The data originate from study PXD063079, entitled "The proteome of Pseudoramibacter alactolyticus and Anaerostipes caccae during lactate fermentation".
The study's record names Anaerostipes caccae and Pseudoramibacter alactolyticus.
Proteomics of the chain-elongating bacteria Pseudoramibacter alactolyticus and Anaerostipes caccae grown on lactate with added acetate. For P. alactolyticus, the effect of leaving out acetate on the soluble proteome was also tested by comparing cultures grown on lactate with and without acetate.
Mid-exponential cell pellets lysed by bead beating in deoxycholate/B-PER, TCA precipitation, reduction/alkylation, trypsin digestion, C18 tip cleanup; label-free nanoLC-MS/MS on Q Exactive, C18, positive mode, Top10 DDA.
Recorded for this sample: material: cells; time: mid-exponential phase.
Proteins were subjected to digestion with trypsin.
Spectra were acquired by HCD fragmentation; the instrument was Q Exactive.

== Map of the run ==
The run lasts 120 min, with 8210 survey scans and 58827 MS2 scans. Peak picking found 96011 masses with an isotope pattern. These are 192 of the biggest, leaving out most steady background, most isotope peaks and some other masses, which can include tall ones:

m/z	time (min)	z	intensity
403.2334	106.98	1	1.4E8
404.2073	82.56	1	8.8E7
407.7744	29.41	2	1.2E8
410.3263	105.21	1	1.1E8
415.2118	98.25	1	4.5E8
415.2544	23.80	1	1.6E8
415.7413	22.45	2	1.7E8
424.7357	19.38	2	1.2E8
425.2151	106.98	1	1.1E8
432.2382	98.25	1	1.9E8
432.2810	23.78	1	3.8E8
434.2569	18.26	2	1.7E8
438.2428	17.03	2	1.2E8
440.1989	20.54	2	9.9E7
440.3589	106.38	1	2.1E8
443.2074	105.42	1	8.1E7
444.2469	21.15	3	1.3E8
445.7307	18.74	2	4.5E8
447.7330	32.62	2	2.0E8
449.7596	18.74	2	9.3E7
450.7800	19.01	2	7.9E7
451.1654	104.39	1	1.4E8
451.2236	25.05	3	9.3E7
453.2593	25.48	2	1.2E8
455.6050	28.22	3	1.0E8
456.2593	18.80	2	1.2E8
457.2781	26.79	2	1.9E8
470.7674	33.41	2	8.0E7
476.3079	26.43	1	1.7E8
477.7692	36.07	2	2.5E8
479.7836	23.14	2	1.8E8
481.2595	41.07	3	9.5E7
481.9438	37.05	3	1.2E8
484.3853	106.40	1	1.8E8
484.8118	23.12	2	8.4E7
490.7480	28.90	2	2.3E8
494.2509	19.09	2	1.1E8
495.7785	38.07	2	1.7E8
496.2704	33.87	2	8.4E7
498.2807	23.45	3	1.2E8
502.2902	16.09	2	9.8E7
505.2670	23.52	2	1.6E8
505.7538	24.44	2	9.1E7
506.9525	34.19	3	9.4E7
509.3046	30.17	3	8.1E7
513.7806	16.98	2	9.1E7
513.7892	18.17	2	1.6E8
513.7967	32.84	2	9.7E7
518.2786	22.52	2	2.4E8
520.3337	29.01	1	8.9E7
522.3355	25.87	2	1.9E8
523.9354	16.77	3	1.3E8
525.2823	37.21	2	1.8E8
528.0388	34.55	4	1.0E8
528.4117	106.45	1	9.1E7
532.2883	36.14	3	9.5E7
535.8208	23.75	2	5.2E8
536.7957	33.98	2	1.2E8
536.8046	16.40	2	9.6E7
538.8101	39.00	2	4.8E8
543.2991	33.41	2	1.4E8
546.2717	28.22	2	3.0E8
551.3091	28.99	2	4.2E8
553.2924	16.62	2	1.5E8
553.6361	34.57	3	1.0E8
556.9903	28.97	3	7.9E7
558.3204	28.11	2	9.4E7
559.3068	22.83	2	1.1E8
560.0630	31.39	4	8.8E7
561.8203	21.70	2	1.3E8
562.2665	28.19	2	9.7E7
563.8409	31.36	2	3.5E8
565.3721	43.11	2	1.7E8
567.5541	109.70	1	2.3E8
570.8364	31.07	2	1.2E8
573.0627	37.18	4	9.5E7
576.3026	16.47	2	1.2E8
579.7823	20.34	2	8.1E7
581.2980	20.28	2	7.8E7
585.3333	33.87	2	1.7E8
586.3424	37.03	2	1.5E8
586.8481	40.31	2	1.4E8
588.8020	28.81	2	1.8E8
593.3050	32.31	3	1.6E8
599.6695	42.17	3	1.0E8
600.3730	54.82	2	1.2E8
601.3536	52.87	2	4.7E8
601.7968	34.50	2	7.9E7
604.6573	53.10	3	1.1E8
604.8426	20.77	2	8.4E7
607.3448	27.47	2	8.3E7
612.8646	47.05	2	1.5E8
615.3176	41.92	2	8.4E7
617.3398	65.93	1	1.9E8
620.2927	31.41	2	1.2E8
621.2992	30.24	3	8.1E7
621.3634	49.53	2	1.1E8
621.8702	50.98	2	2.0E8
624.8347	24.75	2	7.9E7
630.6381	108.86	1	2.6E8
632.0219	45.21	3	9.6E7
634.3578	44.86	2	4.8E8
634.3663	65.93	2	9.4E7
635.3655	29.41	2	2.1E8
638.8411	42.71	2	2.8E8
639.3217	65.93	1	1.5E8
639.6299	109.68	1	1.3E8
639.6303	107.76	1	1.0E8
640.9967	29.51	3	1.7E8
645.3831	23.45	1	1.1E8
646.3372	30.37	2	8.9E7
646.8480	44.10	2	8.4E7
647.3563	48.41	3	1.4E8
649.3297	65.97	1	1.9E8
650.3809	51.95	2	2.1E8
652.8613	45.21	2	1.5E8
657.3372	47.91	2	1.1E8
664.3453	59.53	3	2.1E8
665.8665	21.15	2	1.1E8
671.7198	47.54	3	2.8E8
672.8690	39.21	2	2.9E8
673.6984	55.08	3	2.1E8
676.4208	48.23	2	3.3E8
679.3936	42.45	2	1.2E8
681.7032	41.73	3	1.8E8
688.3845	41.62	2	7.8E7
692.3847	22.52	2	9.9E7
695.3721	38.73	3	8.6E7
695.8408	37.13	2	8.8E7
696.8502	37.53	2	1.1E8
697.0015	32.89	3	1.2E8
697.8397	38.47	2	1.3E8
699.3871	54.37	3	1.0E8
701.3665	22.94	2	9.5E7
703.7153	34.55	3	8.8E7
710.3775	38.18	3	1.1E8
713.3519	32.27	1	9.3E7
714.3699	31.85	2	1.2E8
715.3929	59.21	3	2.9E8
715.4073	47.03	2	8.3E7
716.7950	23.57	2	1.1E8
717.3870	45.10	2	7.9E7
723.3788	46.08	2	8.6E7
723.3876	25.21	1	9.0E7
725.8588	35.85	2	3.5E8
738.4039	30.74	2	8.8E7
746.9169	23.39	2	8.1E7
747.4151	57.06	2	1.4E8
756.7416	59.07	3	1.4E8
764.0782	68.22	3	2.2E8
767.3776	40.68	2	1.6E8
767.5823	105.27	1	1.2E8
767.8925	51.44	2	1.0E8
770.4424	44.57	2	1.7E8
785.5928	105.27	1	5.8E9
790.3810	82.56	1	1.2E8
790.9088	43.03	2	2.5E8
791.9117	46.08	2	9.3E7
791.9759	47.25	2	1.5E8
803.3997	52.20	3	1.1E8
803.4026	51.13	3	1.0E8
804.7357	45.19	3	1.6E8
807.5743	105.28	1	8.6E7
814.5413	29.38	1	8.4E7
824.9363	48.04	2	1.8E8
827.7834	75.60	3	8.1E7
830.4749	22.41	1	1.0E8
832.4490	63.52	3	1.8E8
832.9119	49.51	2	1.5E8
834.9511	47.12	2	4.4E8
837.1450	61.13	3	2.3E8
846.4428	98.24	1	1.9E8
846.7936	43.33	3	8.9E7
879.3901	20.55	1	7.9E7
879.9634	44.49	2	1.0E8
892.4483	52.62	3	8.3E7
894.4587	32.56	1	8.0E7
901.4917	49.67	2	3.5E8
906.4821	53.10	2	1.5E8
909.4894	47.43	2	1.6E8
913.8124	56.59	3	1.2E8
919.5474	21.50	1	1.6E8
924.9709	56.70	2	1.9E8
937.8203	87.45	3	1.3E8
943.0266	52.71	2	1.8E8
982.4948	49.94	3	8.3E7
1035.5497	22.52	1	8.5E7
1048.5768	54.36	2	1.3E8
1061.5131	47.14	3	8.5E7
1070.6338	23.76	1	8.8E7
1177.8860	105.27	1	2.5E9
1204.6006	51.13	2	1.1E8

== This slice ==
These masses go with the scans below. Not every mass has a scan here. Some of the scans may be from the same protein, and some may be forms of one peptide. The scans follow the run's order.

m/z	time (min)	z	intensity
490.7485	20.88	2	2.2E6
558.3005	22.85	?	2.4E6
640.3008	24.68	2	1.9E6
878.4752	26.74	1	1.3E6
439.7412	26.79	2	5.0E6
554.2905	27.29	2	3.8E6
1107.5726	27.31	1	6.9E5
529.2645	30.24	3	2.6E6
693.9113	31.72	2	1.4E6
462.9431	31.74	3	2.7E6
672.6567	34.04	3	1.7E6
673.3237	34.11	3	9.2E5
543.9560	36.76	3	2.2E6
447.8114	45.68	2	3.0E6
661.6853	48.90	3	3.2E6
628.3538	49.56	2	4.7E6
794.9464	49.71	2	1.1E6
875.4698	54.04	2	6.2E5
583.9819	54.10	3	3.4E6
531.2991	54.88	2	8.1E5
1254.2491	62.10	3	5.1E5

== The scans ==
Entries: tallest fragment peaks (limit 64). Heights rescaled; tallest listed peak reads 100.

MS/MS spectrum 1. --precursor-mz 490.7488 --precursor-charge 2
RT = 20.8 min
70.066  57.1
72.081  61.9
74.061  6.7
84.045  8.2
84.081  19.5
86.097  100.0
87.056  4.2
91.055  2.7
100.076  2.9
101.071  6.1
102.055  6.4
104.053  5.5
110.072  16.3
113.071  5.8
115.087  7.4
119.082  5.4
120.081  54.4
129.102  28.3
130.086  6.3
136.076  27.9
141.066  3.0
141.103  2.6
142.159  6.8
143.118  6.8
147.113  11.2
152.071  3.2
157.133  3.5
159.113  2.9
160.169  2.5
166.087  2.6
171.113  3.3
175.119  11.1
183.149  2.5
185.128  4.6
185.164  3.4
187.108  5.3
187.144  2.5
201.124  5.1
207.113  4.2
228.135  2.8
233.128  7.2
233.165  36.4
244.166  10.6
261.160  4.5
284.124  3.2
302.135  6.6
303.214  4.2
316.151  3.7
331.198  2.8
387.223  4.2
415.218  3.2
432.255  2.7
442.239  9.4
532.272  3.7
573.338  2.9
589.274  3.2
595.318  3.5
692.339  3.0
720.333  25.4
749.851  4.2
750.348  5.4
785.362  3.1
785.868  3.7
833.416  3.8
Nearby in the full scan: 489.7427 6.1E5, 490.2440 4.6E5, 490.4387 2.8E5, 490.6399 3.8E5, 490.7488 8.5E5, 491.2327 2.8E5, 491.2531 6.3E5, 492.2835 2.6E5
Labelled peaks: {"y1": 147.11, "y2": 244.17, "y3": 331.20, "y5": 532.27, "y7": 720.33, "y8": 833.42, "b2": 261.16, "y1-H2O": 129.10, "y1-NH3": 130.09, "a2": 233.17, "int IG-CO": 143.12, "int IG": 171.11, "imm. P": 70.07, "imm. K-NH3": 84.08, "imm. L/I": 86.10, "imm. N": 87.06, "imm. M": 104.05, "imm. F": 120.08}
Interpretation: FIGMSNSPK
Chance of being right: 0.99
Could also be: none
Source protein: Oxidoreductase, aldo/keto reductase family protein (ANACAC_03429, B0MIH4, Anaerostipes caccae)

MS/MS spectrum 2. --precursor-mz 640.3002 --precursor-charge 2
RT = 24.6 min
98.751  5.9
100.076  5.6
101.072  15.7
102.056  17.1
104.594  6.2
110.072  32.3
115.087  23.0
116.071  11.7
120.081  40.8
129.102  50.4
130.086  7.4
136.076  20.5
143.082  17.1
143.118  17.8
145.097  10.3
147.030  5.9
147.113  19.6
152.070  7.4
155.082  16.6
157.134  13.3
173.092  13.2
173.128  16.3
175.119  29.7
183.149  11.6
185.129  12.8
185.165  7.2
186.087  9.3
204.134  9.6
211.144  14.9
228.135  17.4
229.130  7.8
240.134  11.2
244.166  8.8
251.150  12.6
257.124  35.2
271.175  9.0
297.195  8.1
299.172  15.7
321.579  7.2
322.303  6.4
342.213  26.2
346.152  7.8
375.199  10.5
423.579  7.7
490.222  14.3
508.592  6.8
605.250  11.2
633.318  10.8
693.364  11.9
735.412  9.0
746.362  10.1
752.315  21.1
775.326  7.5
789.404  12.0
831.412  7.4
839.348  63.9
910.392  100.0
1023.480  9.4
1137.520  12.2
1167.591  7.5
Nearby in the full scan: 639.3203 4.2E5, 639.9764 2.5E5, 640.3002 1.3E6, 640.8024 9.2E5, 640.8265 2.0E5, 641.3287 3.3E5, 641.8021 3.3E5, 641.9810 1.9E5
Labelled peaks: {"y1": 175.12, "y3": 375.20, "y4": 490.22, "y5": 605.25, "y6": 752.32, "y7": 839.35, "y8": 910.39, "y9": 1023.48, "y11": 1137.52, "b2": 143.08, "b4": 257.12, "a2": 115.09, "a4": 229.13, "int AGG": 186.09, "int GGI": 228.14, "int AGGI": 299.17, "imm. E": 102.06, "imm. F": 120.08}
Interpretation: AAGGIASFDDAER
Chance of being right: 0.99
Could also be: none
Source protein: Deoxyribose-phosphate aldolase (deoC, B0MET2, Anaerostipes caccae)

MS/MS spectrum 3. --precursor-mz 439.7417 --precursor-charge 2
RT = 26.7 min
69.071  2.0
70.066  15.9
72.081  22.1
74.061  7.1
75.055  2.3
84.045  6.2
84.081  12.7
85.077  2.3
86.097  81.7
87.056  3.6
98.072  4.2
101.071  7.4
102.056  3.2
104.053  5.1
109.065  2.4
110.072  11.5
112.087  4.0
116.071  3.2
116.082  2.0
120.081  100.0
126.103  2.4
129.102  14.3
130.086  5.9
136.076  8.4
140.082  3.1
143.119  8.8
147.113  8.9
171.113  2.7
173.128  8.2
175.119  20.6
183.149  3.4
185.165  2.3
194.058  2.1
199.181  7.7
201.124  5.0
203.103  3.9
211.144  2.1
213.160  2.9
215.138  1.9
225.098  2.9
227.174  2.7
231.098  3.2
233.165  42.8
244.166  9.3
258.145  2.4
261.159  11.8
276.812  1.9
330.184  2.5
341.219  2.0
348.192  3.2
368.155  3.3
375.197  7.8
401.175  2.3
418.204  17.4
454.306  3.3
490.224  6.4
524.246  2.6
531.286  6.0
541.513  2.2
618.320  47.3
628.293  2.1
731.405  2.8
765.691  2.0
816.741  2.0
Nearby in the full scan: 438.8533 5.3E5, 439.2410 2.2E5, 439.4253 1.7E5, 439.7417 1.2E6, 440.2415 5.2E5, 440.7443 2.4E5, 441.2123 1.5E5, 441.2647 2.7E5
Labelled peaks: {"y1": 175.12, "y4": 418.20, "y5": 531.29, "y6": 618.32, "y7": 731.41, "b2": 261.16, "b3": 348.19, "y4-NH3": 401.18, "b3-H2O": 330.18, "a2": 233.17, "int LG-CO": 143.12, "int LG": 171.11, "int LS-CO": 173.13, "int LS": 201.12, "int SLG": 258.15, "imm. L/I": 86.10, "imm. R-NH3": 112.09, "imm. F": 120.08}
Interpretation: FLSLGADR
Chance of being right: 0.99
Could also be: none
Source protein: Deoxyribose-phosphate aldolase (deoC, B0MET2, Anaerostipes caccae)

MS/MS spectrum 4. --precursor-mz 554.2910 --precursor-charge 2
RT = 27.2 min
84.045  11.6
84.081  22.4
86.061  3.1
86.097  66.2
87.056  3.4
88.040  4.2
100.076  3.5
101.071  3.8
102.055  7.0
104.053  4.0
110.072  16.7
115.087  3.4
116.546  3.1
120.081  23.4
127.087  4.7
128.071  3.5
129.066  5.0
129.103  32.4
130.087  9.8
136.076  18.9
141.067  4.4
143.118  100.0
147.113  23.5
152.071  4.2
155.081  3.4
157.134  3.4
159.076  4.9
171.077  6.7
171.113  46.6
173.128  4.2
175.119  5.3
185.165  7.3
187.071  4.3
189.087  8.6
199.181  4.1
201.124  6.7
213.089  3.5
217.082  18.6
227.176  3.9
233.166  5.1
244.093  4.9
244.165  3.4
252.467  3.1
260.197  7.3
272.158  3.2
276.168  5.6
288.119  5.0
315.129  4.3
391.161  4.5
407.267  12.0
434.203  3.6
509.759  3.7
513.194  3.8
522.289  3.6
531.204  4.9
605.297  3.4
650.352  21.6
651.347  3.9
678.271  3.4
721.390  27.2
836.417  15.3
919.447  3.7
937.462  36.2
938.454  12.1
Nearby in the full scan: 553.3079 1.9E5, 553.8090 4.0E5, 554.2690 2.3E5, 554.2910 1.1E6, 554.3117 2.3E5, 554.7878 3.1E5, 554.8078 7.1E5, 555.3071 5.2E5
Labelled peaks: {"y1": 147.11, "y2": 260.20, "y3": 407.27, "y4": 522.29, "y6": 650.35, "y7": 721.39, "y8": 836.42, "y9": 937.46, "b2": 171.11, "b3": 272.16, "y1-H2O": 129.10, "y1-NH3": 130.09, "y9-H2O": 919.45, "y10-H2O^2+": 509.76, "a2": 143.12, "a3": 244.17, "int AG-CO": 101.07, "int AG": 129.07, "int DA-CO": 159.08, "int VT-CO": 173.13, "int DA": 187.07, "int TD-CO": 189.09, "int VT": 201.12, "int TD": 217.08, "int DAG": 244.09, "int TDA": 288.12, "int DAGA": 315.13, "int GADF": 391.16, "imm. K-NH3": 84.08, "imm. L/I": 86.10, "imm. D": 88.04, "imm. F": 120.08}
Interpretation: AVTDAGADFIK
Chance of being right: 0.99
Could also be: none
Source protein: Deoxyribose-phosphate aldolase (deoC, B0MET2, Anaerostipes caccae)

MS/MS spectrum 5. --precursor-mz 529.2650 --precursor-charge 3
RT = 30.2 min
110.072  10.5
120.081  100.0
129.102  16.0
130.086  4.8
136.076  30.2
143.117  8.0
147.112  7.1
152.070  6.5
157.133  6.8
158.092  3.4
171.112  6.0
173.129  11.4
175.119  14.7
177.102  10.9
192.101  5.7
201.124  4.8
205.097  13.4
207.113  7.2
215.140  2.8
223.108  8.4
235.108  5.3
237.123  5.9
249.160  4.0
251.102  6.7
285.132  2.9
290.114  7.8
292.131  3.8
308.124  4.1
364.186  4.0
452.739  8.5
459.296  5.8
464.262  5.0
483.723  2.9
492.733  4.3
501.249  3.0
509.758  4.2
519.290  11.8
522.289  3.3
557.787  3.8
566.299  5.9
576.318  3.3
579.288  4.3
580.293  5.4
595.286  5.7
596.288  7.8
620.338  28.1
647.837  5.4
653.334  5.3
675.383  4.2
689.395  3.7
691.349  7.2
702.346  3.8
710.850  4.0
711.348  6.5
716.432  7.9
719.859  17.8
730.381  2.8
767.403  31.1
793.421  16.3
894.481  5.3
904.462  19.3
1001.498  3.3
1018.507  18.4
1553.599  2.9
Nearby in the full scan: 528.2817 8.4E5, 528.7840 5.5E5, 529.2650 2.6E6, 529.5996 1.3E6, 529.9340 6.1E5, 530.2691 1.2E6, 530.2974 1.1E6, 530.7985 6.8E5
Labelled peaks: {"y1": 175.12, "y5": 519.29, "y6": 620.34, "y7": 767.40, "y8": 904.46, "y8^2+": 452.74, "y9": 1018.51, "y9^2+": 509.76, "y10^2+": 566.30, "y11^2+": 647.84, "y12^2+": 691.35, "y13^2+": 719.86, "b2": 205.10, "b3": 292.13, "y1-NH3": 158.09, "y9-NH3^2+": 501.25, "y10-NH3^2+": 557.79, "y13-H2O^2+": 710.85, "y13-NH3^2+": 711.35, "a2": 177.10, "int SY-CO": 223.11, "int SY": 251.10, "int GSY-H2O": 290.11, "int GSY": 308.12, "int SYI": 364.19, "imm. H": 110.07, "imm. F": 120.08, "imm. Y": 136.08}
Interpretation: FGSYINHFTGTSVR
Chance of being right: 0.99
Could also be: none
Source protein: Oxidoreductase, aldo/keto reductase family protein (ANACAC_03429, B0MIH4, Anaerostipes caccae)

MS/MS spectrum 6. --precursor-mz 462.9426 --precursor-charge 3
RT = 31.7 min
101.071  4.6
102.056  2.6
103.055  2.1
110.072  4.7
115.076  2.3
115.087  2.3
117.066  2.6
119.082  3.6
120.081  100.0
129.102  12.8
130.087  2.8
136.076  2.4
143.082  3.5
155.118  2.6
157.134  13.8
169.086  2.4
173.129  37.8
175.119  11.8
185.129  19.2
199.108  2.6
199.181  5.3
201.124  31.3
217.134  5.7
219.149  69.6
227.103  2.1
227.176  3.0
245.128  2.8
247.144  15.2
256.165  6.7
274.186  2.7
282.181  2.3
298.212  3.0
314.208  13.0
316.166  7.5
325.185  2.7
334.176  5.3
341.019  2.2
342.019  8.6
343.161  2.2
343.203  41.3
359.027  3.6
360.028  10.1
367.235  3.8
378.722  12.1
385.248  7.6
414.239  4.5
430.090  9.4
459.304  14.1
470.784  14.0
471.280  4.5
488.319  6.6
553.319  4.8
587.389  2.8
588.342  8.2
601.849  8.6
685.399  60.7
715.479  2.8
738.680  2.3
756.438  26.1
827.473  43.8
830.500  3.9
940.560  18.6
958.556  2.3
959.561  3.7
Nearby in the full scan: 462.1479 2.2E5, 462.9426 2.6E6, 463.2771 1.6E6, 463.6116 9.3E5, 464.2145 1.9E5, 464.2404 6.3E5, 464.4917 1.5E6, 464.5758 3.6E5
Labelled peaks: {"y1": 175.12, "y4": 459.30, "y5": 588.34, "y6": 685.40, "y6^2+": 343.20, "y7": 756.44, "y7^2+": 378.72, "y8": 827.47, "y8^2+": 414.24, "y9": 940.56, "y9^2+": 470.78, "b2": 247.14, "b3": 334.18, "b3-H2O": 316.17, "a2": 219.15, "int AA-CO": 115.09, "int AA": 143.08, "int IA-CO": 157.13, "int SI-CO": 173.13, "int IA": 185.13, "int PE-CO": 199.11, "int II-CO": 199.18, "int SI": 201.12, "int PE": 227.10, "int II": 227.18, "int IAA": 256.17, "int IIA": 298.21, "int SII": 314.21, "int SIIA": 385.25, "imm. E": 102.06, "imm. F": 120.08}
Interpretation: FVSIIAAPEGVKR
Chance of being right: 0.99
Could also be: none
Source protein: Uracil phosphoribosyltransferase (upp, B0M939, Anaerostipes caccae)

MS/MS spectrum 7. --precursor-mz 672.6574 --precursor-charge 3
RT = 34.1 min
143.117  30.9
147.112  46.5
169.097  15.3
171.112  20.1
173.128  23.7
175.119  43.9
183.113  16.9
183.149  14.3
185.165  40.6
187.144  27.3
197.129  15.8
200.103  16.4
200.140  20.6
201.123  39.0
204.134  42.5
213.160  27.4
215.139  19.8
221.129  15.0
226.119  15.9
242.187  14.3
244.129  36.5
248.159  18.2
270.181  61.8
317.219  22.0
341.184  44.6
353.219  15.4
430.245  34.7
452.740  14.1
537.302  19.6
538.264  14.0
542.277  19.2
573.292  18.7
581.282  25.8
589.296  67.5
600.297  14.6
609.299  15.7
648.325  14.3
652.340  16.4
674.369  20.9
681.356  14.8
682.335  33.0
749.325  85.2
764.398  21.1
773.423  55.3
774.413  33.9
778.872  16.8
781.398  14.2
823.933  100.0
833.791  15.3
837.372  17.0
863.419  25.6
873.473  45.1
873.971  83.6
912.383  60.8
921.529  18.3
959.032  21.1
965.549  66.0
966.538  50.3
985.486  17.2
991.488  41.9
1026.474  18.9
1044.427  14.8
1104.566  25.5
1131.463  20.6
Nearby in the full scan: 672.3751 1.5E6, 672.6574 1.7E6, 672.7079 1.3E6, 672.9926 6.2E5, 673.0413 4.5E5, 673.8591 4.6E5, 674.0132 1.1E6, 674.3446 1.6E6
Labelled peaks: {"y1": 175.12, "y5": 589.30, "y6": 749.33, "y7": 912.38, "b2": 201.12, "b5": 538.26, "b8": 863.42, "b9": 991.49, "b10": 1104.57, "b2-H2O": 183.11, "a2": 173.13}
Interpretation: LSEAHPDIQIYC(+57.02)GEIDR
Chance of being right: 0.99
Could also be: none
Source protein: Uracil phosphoribosyltransferase (upp, B0M939, Anaerostipes caccae)
Further peaks fit a co-eluting peptide: VGIVTGGGSGHKPAFIGYIGK (3+, m/z 672.38): y1 147.11, y2 204.13, b3 270.18, y3 317.22, y5 537.30, y9 965.55

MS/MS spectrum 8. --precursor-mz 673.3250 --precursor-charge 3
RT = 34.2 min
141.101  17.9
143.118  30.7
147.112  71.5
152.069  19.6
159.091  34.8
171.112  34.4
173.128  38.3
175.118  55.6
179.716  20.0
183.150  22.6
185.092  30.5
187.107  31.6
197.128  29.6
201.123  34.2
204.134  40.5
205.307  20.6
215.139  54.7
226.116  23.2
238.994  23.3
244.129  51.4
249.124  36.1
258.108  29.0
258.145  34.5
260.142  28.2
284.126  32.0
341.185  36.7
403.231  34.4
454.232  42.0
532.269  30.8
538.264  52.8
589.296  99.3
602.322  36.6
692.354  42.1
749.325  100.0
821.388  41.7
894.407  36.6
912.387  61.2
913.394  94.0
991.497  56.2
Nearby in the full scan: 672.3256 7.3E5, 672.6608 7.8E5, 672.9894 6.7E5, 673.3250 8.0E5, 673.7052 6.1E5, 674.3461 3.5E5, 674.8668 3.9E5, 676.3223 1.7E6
Labelled peaks: {"y1": 175.12, "y3": 403.23, "y4": 532.27, "y5": 589.30, "y6": 749.33, "y7": 912.39, "b2": 201.12, "b5": 538.26, "b9": 991.50, "a2": 173.13, "int PDIQ": 454.23, "y7 isotope": 913.39}
Interpretation: LSEAHPDIQIYC(+57.02)GEIDR picked at isotope +2
Chance of being right: 0.99
Could also be: none
Source protein: Uracil phosphoribosyltransferase (upp, B0M939, Anaerostipes caccae)

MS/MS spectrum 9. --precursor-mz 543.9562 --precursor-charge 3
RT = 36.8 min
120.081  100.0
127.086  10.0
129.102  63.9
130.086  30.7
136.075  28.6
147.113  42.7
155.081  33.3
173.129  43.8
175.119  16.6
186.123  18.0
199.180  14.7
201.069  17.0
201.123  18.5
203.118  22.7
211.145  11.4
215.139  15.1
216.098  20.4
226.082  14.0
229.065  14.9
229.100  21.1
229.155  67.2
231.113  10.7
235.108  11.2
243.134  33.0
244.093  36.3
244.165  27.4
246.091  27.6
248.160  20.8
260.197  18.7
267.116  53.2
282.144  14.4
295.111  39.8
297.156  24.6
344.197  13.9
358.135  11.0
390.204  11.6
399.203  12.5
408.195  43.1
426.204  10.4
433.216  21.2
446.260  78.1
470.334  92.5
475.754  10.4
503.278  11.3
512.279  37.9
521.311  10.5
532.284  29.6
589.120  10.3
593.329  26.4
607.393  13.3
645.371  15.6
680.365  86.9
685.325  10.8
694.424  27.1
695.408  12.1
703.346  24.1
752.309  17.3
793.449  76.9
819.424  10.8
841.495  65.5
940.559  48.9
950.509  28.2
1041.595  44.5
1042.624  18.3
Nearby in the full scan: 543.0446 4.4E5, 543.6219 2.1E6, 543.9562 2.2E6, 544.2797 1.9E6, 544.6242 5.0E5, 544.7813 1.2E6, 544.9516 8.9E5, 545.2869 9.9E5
Labelled peaks: {"y1": 147.11, "y2": 260.20, "y4": 470.33, "y5": 607.39, "y6": 694.42, "y7": 841.50, "y8": 940.56, "y9^2+": 521.31, "b2": 246.09, "b12^2+": 685.33, "y1-H2O": 129.10, "y1-NH3": 130.09, "b2-NH3": 229.07, "int NEN": 358.14, "imm. F": 120.08}
Interpretation: MNENVTVFSHPLIK picked at isotope +1
Chance of being right: 0.99
Could also be: none
Source protein: Uracil phosphoribosyltransferase (upp, B0M939, Anaerostipes caccae)

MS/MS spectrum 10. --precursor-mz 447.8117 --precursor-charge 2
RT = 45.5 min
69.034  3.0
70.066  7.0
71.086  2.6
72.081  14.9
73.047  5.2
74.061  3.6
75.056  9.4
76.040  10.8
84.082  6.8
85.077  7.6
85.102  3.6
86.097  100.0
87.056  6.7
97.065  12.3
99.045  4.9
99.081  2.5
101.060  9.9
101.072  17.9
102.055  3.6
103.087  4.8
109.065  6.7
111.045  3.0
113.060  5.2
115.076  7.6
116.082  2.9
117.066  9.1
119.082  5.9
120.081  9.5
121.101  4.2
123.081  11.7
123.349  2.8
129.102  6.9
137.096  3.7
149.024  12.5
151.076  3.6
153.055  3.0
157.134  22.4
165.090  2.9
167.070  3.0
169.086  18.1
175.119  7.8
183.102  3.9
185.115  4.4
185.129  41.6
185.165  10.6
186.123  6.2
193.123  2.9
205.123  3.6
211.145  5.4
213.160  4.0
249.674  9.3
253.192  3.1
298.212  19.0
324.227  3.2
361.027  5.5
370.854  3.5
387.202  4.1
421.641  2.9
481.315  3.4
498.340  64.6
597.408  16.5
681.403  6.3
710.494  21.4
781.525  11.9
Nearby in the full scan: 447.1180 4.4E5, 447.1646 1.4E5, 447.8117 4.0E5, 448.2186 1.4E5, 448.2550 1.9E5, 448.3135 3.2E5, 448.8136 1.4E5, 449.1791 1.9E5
Labelled peaks: {"y1": 175.12, "y4": 498.34, "y4^2+": 249.67, "y5": 597.41, "y6": 710.49, "y7": 781.53, "b2": 185.13, "b3": 298.21, "y4-NH3": 481.32, "a2": 157.13, "int LV-CO": 185.17, "int PI": 211.15, "int LV": 213.16, "int PIL": 324.23, "imm. P": 70.07, "imm. V": 72.08, "imm. L/I": 86.10}
Interpretation: LALVPILR
Chance of being right: 0.50
Could also be: LAIVPILR, probability 0.50
Source protein: Uracil phosphoribosyltransferase (upp, B0M939, Anaerostipes caccae)

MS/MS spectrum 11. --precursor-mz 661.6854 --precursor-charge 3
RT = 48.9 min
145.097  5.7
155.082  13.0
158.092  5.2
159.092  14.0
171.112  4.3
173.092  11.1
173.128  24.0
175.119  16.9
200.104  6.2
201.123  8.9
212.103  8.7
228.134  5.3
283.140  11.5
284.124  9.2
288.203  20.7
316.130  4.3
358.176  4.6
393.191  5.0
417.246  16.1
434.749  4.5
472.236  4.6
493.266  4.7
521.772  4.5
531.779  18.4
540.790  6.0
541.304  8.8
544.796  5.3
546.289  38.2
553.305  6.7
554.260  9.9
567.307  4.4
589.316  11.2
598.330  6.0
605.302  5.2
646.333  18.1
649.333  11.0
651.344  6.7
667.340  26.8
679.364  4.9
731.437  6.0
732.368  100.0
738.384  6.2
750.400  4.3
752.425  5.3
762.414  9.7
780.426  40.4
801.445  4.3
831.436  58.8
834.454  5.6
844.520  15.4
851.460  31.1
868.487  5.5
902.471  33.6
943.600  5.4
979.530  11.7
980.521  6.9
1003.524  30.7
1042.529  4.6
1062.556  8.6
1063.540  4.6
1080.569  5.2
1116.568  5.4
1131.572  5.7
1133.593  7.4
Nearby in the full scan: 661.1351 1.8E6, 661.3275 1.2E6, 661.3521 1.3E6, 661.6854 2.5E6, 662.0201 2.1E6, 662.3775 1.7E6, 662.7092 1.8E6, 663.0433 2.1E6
Labelled peaks: {"y1": 175.12, "y2": 288.20, "y3": 417.25, "y4": 546.29, "y5": 732.37, "y6": 831.44, "y7": 902.47, "y8": 1003.52, "y9": 1131.57, "b2": 201.12, "b5": 554.26, "b6": 667.34, "b7": 780.43, "b8": 851.46, "b9": 979.53, "b10": 1080.57, "b10^2+": 540.79, "y1-NH3": 158.09, "y5-NH3^2+": 358.18, "y8-H2O^2+": 493.27, "b6-H2O": 649.33, "b7-H2O": 762.41, "b10-H2O": 1062.56, "b10-NH3": 1063.54, "b10-H2O^2+": 531.78, "b11-H2O": 1133.59, "b11-H2O^2+": 567.31, "a2": 173.13, "int TA-CO": 145.10, "int TA-H2O": 155.08, "int AV": 171.11, "int TA": 173.09, "int AQ": 200.10, "int WE": 316.13, "imm. W": 159.09}
Interpretation: TVDHTLLAQTAVWEEIR picked at isotope +1
Chance of being right: 0.99
Could also be: none
Source protein: Deoxyribose-phosphate aldolase (deoC, B0MET2, Anaerostipes caccae)

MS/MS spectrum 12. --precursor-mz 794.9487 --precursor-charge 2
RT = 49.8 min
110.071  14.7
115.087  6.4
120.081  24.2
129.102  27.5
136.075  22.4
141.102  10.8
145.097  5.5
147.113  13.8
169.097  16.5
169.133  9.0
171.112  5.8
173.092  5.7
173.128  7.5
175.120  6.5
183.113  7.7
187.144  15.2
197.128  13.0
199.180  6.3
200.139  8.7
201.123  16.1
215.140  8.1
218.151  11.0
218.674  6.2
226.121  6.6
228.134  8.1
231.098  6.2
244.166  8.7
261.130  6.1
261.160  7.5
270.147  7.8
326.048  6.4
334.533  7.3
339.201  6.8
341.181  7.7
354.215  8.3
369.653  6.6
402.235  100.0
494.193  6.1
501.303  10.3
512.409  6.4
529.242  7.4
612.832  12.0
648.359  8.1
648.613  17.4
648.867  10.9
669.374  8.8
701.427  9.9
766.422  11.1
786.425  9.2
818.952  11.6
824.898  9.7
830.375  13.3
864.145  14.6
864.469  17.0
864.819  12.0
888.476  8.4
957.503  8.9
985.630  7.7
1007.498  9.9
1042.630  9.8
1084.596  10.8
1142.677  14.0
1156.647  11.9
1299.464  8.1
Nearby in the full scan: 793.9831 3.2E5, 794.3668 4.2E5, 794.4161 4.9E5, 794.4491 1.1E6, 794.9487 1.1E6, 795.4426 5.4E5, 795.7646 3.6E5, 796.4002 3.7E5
Labelled peaks: {"y1": 147.11, "y2": 218.15, "y4": 402.24, "y5": 501.30, "y12": 1142.68, "y1-H2O": 129.10, "y2-H2O": 200.14, "y2-NH3": 201.12, "b6-H2O": 529.24, "int GLG": 228.13}
Interpretation: AGLGM(+15.99)TGGILSLVPSAK picked at isotope +1
Chance of being right: 0.90
Could also be: none
Source protein: Uracil phosphoribosyltransferase (upp, B0M939, Anaerostipes caccae)

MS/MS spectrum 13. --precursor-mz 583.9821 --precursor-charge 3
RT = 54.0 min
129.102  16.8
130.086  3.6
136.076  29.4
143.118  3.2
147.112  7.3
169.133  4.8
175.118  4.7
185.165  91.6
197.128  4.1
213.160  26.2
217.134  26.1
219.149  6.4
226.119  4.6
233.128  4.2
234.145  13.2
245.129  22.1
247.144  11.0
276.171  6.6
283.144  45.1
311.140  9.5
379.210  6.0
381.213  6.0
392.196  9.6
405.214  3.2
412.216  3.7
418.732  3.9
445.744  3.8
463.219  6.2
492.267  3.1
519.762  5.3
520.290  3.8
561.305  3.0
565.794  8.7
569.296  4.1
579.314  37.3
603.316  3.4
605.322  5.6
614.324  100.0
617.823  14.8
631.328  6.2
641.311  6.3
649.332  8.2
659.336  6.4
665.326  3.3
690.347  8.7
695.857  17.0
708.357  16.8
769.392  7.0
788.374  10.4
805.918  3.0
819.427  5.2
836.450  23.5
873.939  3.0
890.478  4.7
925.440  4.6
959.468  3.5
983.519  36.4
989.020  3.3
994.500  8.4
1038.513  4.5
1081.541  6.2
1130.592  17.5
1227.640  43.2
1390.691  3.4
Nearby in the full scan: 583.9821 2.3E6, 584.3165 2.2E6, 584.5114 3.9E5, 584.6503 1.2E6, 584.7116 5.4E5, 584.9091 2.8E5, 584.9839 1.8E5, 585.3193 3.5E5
Labelled peaks: {"y1": 147.11, "y2": 234.15, "y3": 381.21, "y5": 579.31, "y6": 708.36, "y7": 836.45, "y7^2+": 418.73, "y8": 983.52, "y8^2+": 492.27, "y9": 1130.59, "y9^2+": 565.79, "y10": 1227.64, "y10^2+": 614.32, "y11": 1390.69, "y11^2+": 695.86, "y12^2+": 769.39, "b2": 213.16, "y1-H2O": 129.10, "y1-NH3": 130.09, "y5-H2O": 561.31, "y6-H2O": 690.35, "y7-NH3": 819.43, "y10-H2O^2+": 605.32, "a2": 185.17, "int PF-CO": 217.13, "int VF-CO": 219.15, "int PF": 245.13, "int VF": 247.14, "int FK": 276.17, "int FY-CO": 283.14, "int FY": 311.14, "int PFF": 392.20, "int FKE": 405.21, "int PFFK": 520.29, "int PFFKE": 649.33, "imm. Y": 136.08}
Interpretation: LVFYPFFKEPTFSK
Chance of being right: 0.99
Could also be: none
Source protein: Oxidoreductase, aldo/keto reductase family protein (ANACAC_03429, B0MIH4, Anaerostipes caccae)

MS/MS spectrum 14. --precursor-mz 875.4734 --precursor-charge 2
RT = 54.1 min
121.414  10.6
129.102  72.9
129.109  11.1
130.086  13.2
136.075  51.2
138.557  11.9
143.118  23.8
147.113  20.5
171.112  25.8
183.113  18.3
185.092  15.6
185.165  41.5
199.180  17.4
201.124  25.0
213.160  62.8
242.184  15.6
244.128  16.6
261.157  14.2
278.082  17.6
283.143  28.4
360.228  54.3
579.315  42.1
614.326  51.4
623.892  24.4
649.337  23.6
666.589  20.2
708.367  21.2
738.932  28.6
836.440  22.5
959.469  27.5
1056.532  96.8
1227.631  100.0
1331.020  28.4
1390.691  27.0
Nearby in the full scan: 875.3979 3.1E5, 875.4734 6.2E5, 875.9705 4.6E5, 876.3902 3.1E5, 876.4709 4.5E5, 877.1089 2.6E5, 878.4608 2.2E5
The same neutral mass as scan 13, at another charge and at about the same time. The peaks in common include that scan's b2, y1, y5, y6, y7, y10, y10^2+ and y11.
Labelled peaks: {"y1": 147.11, "y5": 579.32, "y6": 708.37, "y7": 836.44, "y10": 1227.63, "y10^2+": 614.33, "y11": 1390.69, "b2": 213.16, "b3": 360.23, "y1-H2O": 129.10, "y1-NH3": 130.09, "a2": 185.17, "int PFFKE": 649.34, "imm. Y": 136.08}
Interpretation: LVFYPFFKEPTFSK
Chance of being right: 0.90
Could also be: none
Source protein: Oxidoreductase, aldo/keto reductase family protein (ANACAC_03429, B0MIH4, Anaerostipes caccae)

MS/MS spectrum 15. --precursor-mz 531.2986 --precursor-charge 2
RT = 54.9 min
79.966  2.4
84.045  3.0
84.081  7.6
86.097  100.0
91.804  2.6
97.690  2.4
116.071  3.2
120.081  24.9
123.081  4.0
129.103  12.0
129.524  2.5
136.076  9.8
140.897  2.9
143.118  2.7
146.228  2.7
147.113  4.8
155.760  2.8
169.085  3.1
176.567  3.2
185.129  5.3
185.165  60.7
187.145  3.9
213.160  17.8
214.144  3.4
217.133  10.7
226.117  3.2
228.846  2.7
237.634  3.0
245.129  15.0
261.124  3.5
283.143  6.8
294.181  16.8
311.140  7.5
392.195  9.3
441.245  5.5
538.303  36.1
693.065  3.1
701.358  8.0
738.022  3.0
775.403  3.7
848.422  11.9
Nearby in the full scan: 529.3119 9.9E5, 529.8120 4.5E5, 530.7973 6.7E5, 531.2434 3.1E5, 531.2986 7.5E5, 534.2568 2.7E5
Labelled peaks: {"y1": 147.11, "y2": 294.18, "y3": 441.25, "y4": 538.30, "y5": 701.36, "y6": 848.42, "b2": 213.16, "y1-H2O": 129.10, "a2": 185.17, "int PF-CO": 217.13, "int PF": 245.13, "int YP": 261.12, "int FY-CO": 283.14, "int FY": 311.14, "int PFF": 392.20, "imm. K-NH3": 84.08, "imm. L/I": 86.10, "imm. F": 120.08, "imm. Y": 136.08}
Interpretation: LVFYPFFK picked at isotope +1
Chance of being right: 0.99
Could also be: none
Source protein: Oxidoreductase, aldo/keto reductase family protein (ANACAC_03429, B0MIH4, Anaerostipes caccae)

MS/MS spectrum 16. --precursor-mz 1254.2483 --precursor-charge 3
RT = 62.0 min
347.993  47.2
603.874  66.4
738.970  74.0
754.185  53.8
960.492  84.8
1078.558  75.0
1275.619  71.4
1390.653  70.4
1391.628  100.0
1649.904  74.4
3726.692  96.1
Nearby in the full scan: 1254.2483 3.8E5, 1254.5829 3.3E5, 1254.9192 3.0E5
Labelled peaks: {"y8": 960.49, "y10": 1275.62, "y11": 1390.65}
Interpretation: SFVSTALTGVNTPAQADENC(+57.02)SAFDWELTEEEIAR picked at isotope +2
Chance of being right: 0.55
Could also be: another sequence or form, probability 0.45
Source protein: Oxidoreductase, aldo/keto reductase family protein (ANACAC_03429, B0MIH4, Anaerostipes caccae), if the peptide is right

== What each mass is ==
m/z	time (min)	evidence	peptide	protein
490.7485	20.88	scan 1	FIGMSNSPK	Oxidoreductase, aldo/keto reductase family protein (B0MIH4)
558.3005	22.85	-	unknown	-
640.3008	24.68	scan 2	AAGGIASFDDAER	deoC
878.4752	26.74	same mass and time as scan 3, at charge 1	FLSLGADR	deoC
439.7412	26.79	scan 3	FLSLGADR	deoC
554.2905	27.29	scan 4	AVTDAGADFIK	deoC
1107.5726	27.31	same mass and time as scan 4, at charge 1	AVTDAGADFIK	deoC
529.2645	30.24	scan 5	FGSYINHFTGTSVR	Oxidoreductase, aldo/keto reductase family protein (B0MIH4)
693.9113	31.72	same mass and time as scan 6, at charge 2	FVSIIAAPEGVKR	upp
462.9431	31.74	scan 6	FVSIIAAPEGVKR	upp
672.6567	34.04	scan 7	LSEAHPDIQIYC(+57.02)GEIDR	upp
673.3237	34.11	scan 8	LSEAHPDIQIYC(+57.02)GEIDR picked at isotope +2	upp
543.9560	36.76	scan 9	MNENVTVFSHPLIK picked at isotope +1	upp
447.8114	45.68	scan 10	LALVPILR (I or L uncertain)	upp
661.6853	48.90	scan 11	TVDHTLLAQTAVWEEIR picked at isotope +1	deoC
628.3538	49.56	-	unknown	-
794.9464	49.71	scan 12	AGLGM(+15.99)TGGILSLVPSAK picked at isotope +1	upp
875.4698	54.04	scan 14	LVFYPFFKEPTFSK	Oxidoreductase, aldo/keto reductase family protein (B0MIH4)
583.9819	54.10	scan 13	LVFYPFFKEPTFSK	Oxidoreductase, aldo/keto reductase family protein (B0MIH4)
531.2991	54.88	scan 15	LVFYPFFK picked at isotope +1	Oxidoreductase, aldo/keto reductase family protein (B0MIH4)
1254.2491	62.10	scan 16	SFVSTALTGVNTPAQADENC(+57.02)SAFDWELTEEEIAR picked at isotope +2 (uncertain)	Oxidoreductase, aldo/keto reductase family protein (B0MIH4), if the peptide is right

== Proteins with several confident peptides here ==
- Scans 1, 5, 13, 14 and 15: 4 peptides of Oxidoreductase, aldo/keto reductase family protein (ANACAC_03429, B0MIH4, Anaerostipes caccae). These scans cover residues 88-101, 156-164 and 232-245 of its 320 residues. Scan 16 may belong here too.
- Scans 2, 3, 4 and 11: 4 peptides of Deoxyribose-phosphate aldolase (deoC, B0MET2, Anaerostipes caccae). These scans cover residues 9-25, 143-153 and 183-203 of its 216 residues.
- Scans 6, 7, 8, 9, 10 and 12: 5 peptides of Uracil phosphoribosyltransferase (upp, B0M939, Anaerostipes caccae). These scans cover residues 1-14, 73-97 and 158-187 of its 210 residues.